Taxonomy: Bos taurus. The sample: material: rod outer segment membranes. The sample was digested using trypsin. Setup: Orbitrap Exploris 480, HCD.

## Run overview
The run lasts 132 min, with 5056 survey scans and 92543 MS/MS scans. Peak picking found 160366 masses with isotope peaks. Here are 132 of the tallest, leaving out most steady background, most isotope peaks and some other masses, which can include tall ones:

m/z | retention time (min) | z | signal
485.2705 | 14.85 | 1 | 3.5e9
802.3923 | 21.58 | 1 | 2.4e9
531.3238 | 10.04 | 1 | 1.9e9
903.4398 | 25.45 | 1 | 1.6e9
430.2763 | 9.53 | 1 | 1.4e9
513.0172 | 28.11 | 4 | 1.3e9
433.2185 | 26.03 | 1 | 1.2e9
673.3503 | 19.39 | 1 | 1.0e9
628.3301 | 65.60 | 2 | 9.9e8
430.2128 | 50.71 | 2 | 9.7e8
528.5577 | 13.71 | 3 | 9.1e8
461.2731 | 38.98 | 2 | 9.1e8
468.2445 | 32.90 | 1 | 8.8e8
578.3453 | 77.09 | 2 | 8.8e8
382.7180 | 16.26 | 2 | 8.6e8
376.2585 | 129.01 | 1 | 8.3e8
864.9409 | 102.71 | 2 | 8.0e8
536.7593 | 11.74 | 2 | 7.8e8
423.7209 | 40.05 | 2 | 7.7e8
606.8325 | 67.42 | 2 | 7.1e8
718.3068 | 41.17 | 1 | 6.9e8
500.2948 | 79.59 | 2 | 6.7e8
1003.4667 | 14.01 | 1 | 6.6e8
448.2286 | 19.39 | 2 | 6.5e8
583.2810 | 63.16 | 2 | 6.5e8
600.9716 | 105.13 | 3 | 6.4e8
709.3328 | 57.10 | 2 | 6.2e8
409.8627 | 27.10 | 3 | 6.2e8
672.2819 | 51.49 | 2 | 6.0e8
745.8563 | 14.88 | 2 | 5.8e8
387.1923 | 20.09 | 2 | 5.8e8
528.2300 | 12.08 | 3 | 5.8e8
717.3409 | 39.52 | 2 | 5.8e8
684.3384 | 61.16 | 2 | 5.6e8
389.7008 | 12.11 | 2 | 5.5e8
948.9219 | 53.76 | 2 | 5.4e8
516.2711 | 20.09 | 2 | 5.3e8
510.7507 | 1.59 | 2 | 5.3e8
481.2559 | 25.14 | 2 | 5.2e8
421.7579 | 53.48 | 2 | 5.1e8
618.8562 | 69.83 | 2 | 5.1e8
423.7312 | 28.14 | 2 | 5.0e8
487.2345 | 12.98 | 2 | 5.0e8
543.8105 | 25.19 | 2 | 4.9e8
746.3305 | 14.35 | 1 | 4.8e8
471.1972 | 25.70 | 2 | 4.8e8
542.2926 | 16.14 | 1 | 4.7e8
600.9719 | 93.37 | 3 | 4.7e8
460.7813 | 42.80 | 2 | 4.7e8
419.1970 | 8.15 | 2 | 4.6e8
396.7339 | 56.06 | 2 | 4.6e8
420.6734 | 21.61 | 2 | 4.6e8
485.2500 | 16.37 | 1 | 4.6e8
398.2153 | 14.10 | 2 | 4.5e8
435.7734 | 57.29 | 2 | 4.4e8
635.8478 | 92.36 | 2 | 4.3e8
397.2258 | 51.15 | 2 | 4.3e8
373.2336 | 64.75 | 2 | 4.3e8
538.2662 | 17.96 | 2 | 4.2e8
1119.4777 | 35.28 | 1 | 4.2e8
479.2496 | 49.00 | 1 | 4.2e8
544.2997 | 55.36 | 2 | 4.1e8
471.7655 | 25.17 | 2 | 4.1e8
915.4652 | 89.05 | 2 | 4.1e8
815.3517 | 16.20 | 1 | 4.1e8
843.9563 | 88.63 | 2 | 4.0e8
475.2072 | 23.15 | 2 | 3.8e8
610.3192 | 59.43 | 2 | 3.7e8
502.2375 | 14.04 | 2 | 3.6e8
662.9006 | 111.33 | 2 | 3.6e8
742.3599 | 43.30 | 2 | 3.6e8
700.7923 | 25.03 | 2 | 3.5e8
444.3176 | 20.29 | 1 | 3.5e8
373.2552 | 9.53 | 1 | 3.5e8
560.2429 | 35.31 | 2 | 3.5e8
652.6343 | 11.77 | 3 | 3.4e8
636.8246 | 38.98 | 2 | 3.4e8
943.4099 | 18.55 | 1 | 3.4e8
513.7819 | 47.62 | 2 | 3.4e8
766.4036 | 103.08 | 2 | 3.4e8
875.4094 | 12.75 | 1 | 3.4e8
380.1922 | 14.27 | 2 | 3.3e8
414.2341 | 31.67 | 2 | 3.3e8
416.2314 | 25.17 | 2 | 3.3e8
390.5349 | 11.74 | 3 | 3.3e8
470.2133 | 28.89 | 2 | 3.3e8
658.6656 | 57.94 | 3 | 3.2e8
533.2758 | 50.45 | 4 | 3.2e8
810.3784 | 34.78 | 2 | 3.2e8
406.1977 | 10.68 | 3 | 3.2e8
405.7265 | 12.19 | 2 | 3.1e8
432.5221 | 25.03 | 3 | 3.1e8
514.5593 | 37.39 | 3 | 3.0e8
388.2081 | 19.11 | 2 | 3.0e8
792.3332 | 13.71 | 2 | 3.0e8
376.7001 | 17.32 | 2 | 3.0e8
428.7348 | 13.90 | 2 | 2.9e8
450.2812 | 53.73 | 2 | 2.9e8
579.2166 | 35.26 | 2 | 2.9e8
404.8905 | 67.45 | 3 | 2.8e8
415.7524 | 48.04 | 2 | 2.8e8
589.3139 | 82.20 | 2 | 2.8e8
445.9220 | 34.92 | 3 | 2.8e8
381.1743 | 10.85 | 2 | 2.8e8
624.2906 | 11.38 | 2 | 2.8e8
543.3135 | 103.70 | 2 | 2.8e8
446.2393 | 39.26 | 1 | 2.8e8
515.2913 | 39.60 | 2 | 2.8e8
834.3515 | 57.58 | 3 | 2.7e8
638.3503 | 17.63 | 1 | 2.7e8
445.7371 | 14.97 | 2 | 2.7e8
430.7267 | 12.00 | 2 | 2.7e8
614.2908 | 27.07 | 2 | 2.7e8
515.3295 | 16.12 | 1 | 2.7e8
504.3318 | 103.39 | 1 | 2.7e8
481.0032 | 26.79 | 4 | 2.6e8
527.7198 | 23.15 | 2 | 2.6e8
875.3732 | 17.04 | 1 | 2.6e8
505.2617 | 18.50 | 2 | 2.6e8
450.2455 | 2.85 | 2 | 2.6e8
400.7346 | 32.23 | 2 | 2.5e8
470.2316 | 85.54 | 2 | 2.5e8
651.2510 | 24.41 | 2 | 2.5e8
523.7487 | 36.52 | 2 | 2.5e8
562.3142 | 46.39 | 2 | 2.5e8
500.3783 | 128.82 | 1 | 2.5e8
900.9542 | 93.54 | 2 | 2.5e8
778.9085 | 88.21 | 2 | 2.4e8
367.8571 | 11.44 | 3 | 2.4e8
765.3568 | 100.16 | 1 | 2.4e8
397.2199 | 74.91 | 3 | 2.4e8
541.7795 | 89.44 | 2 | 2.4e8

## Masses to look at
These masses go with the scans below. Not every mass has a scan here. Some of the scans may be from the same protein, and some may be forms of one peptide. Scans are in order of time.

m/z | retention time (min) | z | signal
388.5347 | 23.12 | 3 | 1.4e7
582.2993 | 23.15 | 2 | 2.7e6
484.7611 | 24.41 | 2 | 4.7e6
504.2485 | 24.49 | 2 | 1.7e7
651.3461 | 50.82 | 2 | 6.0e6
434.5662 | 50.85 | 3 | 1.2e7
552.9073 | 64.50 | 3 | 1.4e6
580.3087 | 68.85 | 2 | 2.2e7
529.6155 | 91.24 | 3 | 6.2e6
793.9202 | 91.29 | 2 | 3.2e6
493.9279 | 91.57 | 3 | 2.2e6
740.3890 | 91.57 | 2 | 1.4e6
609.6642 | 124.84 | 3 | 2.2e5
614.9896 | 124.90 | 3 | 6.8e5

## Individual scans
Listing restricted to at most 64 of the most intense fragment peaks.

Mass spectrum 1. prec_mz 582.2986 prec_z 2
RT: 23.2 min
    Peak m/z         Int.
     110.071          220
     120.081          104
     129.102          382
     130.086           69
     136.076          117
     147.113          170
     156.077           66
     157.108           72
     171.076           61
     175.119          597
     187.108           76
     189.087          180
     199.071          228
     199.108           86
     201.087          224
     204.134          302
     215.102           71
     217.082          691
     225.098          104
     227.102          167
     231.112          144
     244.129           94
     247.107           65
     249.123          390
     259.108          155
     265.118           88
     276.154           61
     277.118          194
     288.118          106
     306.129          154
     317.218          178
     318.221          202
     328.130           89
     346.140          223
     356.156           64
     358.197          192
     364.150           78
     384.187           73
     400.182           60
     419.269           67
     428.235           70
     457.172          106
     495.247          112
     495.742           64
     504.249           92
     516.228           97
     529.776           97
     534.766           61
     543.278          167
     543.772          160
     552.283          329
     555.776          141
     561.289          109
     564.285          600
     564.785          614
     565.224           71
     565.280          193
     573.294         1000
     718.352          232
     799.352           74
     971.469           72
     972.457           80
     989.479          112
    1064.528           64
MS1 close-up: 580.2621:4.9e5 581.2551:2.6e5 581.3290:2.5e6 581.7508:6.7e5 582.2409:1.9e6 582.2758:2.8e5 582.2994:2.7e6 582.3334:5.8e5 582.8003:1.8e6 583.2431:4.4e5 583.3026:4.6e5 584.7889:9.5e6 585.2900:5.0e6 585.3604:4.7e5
Candidates: {"RLFEGDRDR": "85%"}
Source protein: Glucose-6-phosphate isomerase (GPI, Q3ZBD7)
Peaks accounted for: 175.119 is y1; 504.249 is y8^2; 718.352 is b6; 989.479 is b8; 495.247 is b8^2; 157.108 is y1-H2O; 428.235 is y3-H2O; 971.469 is b8-H2O; 972.457 is b8-NH3; 573.294 is prec-H2O^2; 120.081 is Imm-F

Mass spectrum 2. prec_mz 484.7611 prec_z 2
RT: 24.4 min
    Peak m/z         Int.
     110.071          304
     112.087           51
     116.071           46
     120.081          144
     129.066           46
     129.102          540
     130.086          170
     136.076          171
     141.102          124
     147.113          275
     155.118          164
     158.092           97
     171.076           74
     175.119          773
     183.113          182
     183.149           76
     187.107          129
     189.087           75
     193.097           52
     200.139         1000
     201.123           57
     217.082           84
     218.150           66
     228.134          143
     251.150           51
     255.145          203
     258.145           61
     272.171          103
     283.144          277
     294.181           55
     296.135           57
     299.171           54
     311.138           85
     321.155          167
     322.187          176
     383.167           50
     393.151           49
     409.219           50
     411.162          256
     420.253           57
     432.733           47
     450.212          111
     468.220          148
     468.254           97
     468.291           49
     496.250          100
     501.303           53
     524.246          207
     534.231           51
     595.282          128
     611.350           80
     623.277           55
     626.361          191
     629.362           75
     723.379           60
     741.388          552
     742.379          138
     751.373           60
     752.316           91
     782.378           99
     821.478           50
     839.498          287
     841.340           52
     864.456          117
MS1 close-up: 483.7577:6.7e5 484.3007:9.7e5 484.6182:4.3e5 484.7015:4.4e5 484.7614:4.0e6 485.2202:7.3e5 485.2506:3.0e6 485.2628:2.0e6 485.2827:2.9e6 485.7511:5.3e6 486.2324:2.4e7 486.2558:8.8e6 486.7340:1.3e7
Candidates: {"NIDGTHIAK": "99%"}
Source protein: Glucose-6-phosphate isomerase (GPI, Q3ZBD7)
Peaks accounted for: 147.113 is y1; 218.150 is y2; 468.291 is y4; 626.361 is y6; 741.388 is y7; 228.134 is b2; 751.373 is b7; 129.102 is y1-H2O; 130.086 is y1-NH3; 201.123 is y2-NH3; 723.379 is y7-H2O; 311.138 is b6-NH3^2; 200.139 is a2; 296.135 is internal GTH; 322.187 is internal HIA; 409.219 is internal GTHI; 411.162 is internal DGTH; 110.071 is Imm-H

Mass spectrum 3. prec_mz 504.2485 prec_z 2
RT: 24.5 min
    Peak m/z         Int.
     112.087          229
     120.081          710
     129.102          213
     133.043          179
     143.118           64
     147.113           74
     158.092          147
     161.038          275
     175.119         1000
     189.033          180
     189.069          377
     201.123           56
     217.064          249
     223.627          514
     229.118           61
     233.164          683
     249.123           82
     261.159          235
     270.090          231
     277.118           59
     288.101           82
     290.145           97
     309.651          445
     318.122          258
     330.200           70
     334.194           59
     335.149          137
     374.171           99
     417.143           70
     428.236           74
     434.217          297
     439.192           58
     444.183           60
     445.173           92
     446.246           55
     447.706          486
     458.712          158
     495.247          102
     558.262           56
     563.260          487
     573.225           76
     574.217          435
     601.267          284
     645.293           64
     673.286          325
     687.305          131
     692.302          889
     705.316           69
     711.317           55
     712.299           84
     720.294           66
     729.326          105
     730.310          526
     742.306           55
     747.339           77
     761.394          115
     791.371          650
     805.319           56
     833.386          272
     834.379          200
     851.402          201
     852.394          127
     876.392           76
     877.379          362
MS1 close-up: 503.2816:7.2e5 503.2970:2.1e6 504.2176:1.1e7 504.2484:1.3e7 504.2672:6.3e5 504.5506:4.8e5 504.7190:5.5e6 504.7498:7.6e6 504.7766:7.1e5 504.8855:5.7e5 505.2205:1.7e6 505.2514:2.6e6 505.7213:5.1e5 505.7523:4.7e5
Candidates: {"LFEGDRDR": "99%"}
Source protein: Glucose-6-phosphate isomerase (GPI, Q3ZBD7)
Peaks accounted for: 175.119 is y1; 290.145 is y2; 446.246 is y3; 309.651 is y5^2; 747.339 is y6; 374.171 is y6^2; 447.706 is y7^2; 261.159 is b2; 158.092 is y1-NH3; 428.236 is y3-H2O; 601.267 is y5-NH3; 729.326 is y6-H2O; 730.310 is y6-NH3; 876.392 is y7-H2O; 877.379 is y7-NH3; 439.192 is y7-NH3^2; 233.164 is a2; 495.247 is prec-H2O^2; 249.123 is internal FE-CO; 277.118 is internal FE; 444.183 is internal GDRD; 112.087 is Imm-R-NH3; 120.081 is Imm-F

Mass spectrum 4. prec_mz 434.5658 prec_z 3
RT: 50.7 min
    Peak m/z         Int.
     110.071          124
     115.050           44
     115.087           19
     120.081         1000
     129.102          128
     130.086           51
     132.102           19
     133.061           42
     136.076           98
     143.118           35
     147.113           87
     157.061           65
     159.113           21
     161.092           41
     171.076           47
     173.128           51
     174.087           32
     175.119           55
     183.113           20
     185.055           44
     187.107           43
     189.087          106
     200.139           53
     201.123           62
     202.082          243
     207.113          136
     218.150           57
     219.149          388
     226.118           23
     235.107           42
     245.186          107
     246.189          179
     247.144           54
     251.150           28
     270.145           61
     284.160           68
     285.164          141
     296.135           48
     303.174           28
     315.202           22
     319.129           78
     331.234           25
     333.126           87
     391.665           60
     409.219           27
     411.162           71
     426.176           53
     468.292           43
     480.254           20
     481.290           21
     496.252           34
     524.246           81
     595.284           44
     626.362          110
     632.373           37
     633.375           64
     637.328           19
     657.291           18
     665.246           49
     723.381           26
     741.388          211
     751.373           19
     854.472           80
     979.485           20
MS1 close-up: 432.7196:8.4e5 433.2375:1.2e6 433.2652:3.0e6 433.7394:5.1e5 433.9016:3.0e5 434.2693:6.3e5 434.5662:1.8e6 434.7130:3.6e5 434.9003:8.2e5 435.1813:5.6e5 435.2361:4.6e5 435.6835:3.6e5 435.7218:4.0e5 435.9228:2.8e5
Against scan 2, the neutral mass is about 333.17 Da heavier. Recurring here: scan 2's y1, y2, y4, y6 and y7.
Candidates: {"FVSNIDGTHIAK": "99%"}
Source protein: Glucose-6-phosphate isomerase (GPI, Q3ZBD7)
Peaks accounted for: 147.113 is y1; 218.150 is y2; 331.234 is y3; 468.292 is y4; 626.362 is y6; 741.388 is y7; 854.472 is y8; 247.144 is b2; 129.102 is y1-H2O; 130.086 is y1-NH3; 200.139 is y2-H2O; 201.123 is y2-NH3; 723.381 is y7-H2O; 219.149 is a2; 159.113 is internal VS-CO; 174.087 is internal SN-CO; 187.107 is internal VS; 202.082 is internal SN; 251.150 is internal HI; 296.135 is internal GTH; 409.219 is internal GTHI; 411.162 is internal DGTH; 110.071 is Imm-H; 120.081 is Imm-F

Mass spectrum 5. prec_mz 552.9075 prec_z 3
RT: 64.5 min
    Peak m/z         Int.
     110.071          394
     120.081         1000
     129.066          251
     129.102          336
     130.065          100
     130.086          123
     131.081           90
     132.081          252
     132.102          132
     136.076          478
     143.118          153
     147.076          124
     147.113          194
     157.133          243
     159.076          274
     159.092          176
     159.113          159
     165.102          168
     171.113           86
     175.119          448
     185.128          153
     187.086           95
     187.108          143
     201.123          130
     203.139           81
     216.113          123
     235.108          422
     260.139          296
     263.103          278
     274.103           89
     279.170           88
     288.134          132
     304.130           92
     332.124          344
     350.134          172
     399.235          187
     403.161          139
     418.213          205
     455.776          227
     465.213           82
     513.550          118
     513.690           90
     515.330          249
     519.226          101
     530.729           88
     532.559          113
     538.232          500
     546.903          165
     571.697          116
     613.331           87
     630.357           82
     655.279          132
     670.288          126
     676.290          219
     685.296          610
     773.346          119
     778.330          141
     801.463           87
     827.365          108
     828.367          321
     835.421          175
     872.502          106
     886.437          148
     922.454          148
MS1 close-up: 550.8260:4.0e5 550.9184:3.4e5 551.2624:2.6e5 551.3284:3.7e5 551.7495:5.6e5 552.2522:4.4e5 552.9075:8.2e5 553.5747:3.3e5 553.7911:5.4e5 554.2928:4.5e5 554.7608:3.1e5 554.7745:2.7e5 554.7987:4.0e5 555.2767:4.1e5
Candidates: {"TWYEQHGSDLNLR with a calcium ion in place of two protons (+37.947 Da); the site is not settled": "40%"}
Source protein: Glucose-6-phosphate isomerase (GPI, Q3ZBD7), if the peptide is right
Peaks accounted for: 175.119 is y1; 515.330 is y4; 630.357 is y5; 685.296 is y11^2; 778.330 is y12^2; 519.226 is y12^3; 288.134 is b2; 571.697 is b9^2; 613.331 is y5-NH3; 676.290 is y11-H2O^2; 260.139 is a2; 546.903 is prec-H2O^3; 110.071 is Imm-H; 136.076 is Imm-Y; 159.092 is Imm-W

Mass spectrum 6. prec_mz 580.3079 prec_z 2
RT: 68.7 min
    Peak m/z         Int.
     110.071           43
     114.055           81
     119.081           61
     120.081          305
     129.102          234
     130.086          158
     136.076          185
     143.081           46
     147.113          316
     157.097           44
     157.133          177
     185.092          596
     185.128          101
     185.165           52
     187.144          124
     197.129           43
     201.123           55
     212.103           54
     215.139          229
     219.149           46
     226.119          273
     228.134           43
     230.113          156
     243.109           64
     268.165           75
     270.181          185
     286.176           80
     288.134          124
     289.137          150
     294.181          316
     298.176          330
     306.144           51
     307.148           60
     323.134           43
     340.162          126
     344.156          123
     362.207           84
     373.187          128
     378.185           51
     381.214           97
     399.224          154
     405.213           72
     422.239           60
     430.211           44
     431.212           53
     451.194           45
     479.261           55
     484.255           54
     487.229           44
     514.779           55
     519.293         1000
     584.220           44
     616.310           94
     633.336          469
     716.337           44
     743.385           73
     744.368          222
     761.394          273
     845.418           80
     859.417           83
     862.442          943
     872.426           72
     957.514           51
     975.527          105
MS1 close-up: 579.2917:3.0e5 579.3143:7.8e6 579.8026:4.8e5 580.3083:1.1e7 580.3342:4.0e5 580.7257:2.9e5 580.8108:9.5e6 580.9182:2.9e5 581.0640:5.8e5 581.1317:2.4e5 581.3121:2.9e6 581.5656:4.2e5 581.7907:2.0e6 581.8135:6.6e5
Candidates: {"[+42.0106]-AALTQNPQFK": "99%"}
Source protein: Glucose-6-phosphate isomerase (GPI, Q3ZBD7)
Peaks accounted for: 147.113 is y1; 294.181 is y2; 422.239 is y3; 519.293 is y4; 633.336 is y5; 761.394 is y6; 862.442 is y7; 975.527 is y8; 114.055 is b1; 185.092 is b2; 298.176 is b3; 399.224 is b4; 129.102 is y1-H2O; 130.086 is y1-NH3; 405.213 is y3-NH3; 616.310 is y5-NH3; 744.368 is y6-NH3; 845.418 is y7-NH3; 957.514 is y8-H2O; 479.261 is y8-H2O^2; 514.779 is y9-H2O^2; 381.214 is b4-H2O; 157.097 is a2; 270.181 is a3; 157.133 is internal AL-CO; 185.128 is internal AL; 187.144 is internal LT-CO; 197.129 is internal LT-H2O; 212.103 is internal NP; 215.139 is internal LT; 226.119 is internal PQ; 230.113 is internal TQ; 243.109 is internal QN; 268.165 is internal ALT-H2O; 286.176 is internal ALT; 340.162 is internal QNP; 344.156 is internal TQN; 373.187 is internal PQF; 487.229 is internal NPQF; 120.081 is Imm-F

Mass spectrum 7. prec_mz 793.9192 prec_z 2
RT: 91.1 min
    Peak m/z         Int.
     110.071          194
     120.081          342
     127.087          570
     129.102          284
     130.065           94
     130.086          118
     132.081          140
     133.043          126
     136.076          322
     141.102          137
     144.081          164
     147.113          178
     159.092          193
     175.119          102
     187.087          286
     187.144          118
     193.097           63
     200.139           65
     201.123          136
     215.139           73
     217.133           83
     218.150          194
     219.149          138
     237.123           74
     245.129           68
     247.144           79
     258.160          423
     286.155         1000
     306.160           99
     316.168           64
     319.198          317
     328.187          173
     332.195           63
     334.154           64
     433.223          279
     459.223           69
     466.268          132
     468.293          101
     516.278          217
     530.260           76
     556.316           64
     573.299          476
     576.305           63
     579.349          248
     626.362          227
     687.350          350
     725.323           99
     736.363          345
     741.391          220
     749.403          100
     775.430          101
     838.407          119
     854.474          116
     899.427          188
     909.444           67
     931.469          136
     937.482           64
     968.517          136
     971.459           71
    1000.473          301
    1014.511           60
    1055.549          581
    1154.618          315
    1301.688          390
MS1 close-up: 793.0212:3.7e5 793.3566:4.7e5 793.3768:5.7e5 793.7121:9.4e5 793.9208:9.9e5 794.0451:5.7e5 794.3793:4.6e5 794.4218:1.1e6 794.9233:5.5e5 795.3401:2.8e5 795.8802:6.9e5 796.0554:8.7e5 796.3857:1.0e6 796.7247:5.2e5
Compared with scan 4, this peptide measures about 285.15 Da heavier. The peaks in common include scan 4's y1, y2, y4, y6, y7 and y8.
Candidates: {"VWFVSNIDGTHIAK": "99%"}
Source protein: Glucose-6-phosphate isomerase (GPI, Q3ZBD7)
Peaks accounted for: 147.113 is y1; 218.150 is y2; 468.293 is y4; 626.362 is y6; 741.391 is y7; 854.474 is y8; 968.517 is y9; 1055.549 is y10; 1154.618 is y11; 1301.688 is y12; 286.155 is b2; 433.223 is b3; 129.102 is y1-H2O; 130.086 is y1-NH3; 200.139 is y2-H2O; 201.123 is y2-NH3; 258.160 is a2; 219.149 is internal FV-CO; 247.144 is internal FV; 306.160 is internal WF-CO; 334.154 is internal WF; 110.071 is Imm-H; 120.081 is Imm-F; 159.092 is Imm-W

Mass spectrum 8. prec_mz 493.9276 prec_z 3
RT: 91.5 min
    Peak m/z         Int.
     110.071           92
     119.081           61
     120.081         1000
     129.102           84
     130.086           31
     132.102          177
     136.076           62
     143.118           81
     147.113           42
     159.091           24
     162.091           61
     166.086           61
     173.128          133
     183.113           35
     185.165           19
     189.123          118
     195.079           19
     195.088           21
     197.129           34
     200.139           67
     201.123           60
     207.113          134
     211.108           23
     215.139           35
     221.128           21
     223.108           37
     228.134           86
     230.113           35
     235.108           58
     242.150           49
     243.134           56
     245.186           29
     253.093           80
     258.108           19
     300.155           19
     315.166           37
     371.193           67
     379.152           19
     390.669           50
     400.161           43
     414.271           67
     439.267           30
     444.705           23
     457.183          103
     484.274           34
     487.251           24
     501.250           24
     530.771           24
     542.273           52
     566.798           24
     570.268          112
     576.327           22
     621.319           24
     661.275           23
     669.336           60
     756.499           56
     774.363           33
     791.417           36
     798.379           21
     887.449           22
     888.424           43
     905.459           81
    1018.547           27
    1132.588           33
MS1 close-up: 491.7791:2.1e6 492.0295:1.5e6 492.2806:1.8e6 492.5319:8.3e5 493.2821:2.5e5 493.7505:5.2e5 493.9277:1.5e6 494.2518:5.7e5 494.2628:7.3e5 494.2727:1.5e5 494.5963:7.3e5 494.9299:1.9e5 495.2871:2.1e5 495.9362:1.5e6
Candidates: {"FSLNLNTNHGHIL": "99%"}
Source protein: Glucose-6-phosphate isomerase (GPI, Q3ZBD7)
Peaks accounted for: 132.102 is y1; 245.186 is y2; 439.267 is y4; 576.327 is y5; 791.417 is y7; 905.459 is y8; 1018.547 is y9; 1132.588 is y10; 566.798 is y10^2; 235.108 is b2; 887.449 is y8-H2O; 207.113 is a2; 173.128 is internal SL-CO; 183.113 is internal SL-H2O; 195.088 is internal HG; 200.139 is internal LN-CO; 201.123 is internal SL; 228.134 is internal LN; 315.166 is internal SLN; 110.071 is Imm-H; 120.081 is Imm-F

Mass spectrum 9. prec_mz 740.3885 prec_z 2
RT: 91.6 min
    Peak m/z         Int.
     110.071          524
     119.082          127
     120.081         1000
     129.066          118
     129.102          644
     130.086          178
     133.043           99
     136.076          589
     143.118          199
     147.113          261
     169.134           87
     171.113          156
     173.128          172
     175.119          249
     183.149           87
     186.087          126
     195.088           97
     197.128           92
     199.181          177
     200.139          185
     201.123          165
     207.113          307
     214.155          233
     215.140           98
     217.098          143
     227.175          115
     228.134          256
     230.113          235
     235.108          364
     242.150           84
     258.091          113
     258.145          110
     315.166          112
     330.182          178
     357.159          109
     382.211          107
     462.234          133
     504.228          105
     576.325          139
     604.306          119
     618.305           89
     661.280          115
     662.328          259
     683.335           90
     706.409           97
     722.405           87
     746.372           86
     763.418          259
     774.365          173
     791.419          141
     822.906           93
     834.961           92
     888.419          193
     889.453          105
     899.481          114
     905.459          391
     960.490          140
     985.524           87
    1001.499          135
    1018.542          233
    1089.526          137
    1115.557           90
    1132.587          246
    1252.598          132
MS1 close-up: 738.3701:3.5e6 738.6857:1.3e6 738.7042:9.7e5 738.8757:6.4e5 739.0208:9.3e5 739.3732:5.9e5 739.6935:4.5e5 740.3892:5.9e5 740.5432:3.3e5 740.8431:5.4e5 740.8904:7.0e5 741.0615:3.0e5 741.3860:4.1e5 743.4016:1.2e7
The same neutral mass as scan 8, at another charge and at about the same time. Recurring here: that scan's b2, y5, y7, y8, y9 and y10.
Candidates: {"FSLNLNTNHGHIL": "99%"}
Source protein: Glucose-6-phosphate isomerase (GPI, Q3ZBD7)
Peaks accounted for: 576.325 is y5; 791.419 is y7; 905.459 is y8; 1018.542 is y9; 1132.587 is y10; 235.108 is b2; 462.234 is b4; 618.305 is b11^2; 227.175 is y2-H2O; 1115.557 is y10-NH3; 217.098 is b2-H2O; 330.182 is b3-H2O; 207.113 is a2; 315.166 is internal SLN; 110.071 is Imm-H; 120.081 is Imm-F

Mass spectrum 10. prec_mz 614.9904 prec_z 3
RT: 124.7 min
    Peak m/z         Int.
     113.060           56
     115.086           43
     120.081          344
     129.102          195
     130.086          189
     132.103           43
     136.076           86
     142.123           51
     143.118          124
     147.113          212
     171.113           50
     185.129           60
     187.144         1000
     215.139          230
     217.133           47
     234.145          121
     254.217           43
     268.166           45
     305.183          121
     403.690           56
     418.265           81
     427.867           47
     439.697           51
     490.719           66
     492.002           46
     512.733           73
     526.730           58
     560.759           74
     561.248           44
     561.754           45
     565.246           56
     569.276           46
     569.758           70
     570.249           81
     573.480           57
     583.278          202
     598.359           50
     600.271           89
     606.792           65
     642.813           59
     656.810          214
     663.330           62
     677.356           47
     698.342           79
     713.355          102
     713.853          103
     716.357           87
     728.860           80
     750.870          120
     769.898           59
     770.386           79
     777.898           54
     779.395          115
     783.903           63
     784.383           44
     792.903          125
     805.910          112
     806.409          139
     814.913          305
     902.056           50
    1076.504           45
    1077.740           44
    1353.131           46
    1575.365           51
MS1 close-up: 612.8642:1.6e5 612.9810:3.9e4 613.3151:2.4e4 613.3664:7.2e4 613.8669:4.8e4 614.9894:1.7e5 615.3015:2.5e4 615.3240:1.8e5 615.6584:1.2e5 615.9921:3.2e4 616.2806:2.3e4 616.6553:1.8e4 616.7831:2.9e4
Candidates: {"TLATLNPESSLFIIASK, carrying a calcium ion in place of two protons (+37.947 Da) at an undetermined site": "40%"}
Source protein: Glucose-6-phosphate isomerase (GPI, Q3ZBD7), if the peptide is right
Peaks accounted for: 147.113 is y1; 234.145 is y2; 305.183 is y3; 418.265 is y4; 779.395 is y14^2; 814.913 is y15^2; 215.139 is b2; 129.102 is y1-H2O; 130.086 is y1-NH3; 606.792 is y11-NH3^2; 663.330 is y12-H2O^2; 770.386 is y14-H2O^2; 805.910 is y15-H2O^2; 268.166 is b3-H2O; 187.144 is a2; 185.129 is internal LA; 120.081 is Imm-F; 806.409 is y15-H2O^2 M+1

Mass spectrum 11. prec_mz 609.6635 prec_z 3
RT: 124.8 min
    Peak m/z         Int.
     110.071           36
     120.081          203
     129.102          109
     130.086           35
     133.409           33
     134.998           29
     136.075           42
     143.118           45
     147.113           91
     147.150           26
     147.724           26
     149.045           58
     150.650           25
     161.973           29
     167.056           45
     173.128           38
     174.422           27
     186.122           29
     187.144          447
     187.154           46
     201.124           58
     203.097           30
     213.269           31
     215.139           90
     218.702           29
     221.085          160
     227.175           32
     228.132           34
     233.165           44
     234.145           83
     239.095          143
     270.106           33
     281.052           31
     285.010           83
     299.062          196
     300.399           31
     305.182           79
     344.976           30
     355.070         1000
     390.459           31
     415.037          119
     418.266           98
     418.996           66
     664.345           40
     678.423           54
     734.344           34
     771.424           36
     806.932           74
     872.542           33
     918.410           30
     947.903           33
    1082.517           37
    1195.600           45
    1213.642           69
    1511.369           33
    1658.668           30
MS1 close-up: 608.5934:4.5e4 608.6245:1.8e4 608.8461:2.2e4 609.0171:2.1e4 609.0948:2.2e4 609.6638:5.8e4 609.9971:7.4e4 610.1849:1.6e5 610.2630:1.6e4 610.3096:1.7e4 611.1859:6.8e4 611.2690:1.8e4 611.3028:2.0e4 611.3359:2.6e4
Candidates: {"TLATLNPESSLFIIASK + a sodium ion in place of a proton (+21.982 Da) (site open)": "90%"}
Source protein: Glucose-6-phosphate isomerase (GPI, Q3ZBD7)
Peaks accounted for: 147.113 is y1; 234.145 is y2; 305.182 is y3; 418.266 is y4; 678.423 is y6; 1213.642 is y11; 664.345 is y12^2; 806.932 is y15^2; 215.139 is b2; 129.102 is y1-H2O; 130.086 is y1-NH3; 201.124 is y4-NH3^2; 187.144 is a2; 120.081 is Imm-F

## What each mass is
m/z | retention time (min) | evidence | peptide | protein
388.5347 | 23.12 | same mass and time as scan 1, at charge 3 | RLFEGDRDR | GPI
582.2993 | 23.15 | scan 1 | RLFEGDRDR | GPI
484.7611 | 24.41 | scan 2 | NIDGTHIAK | GPI
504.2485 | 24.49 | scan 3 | LFEGDRDR | GPI
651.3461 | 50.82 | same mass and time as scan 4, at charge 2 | FVSNIDGTHIAK | GPI
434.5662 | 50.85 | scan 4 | FVSNIDGTHIAK | GPI
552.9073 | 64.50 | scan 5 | TWYEQHGSDLNLR, carrying a calcium ion in place of two protons (+37.947 Da) at an undetermined site (only a guess) | GPI, if the peptide is right
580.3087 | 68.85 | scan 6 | [+42.0106]-AALTQNPQFK | GPI
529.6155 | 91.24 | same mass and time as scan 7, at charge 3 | VWFVSNIDGTHIAK | GPI
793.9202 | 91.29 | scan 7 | VWFVSNIDGTHIAK | GPI
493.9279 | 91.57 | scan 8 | FSLNLNTNHGHIL | GPI
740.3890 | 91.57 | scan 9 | FSLNLNTNHGHIL | GPI
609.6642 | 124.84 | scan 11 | TLATLNPESSLFIIASK and a sodium ion in place of a proton (+21.982 Da), position not fixed by the fragments | GPI
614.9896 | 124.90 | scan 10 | TLATLNPESSLFIIASK, carrying a calcium ion in place of two protons (+37.947 Da) at an undetermined site (only a guess) | GPI, if the peptide is right

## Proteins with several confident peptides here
- Scans 1, 2, 3, 4, 6, 7, 8, 9 and 11: 8 peptides of Glucose-6-phosphate isomerase (GPI, Q3ZBD7). These scans cover residues 2-11, 28-36, 40-52 and 181-211 of its 557 residues. Scans 5 and 10 may belong here too.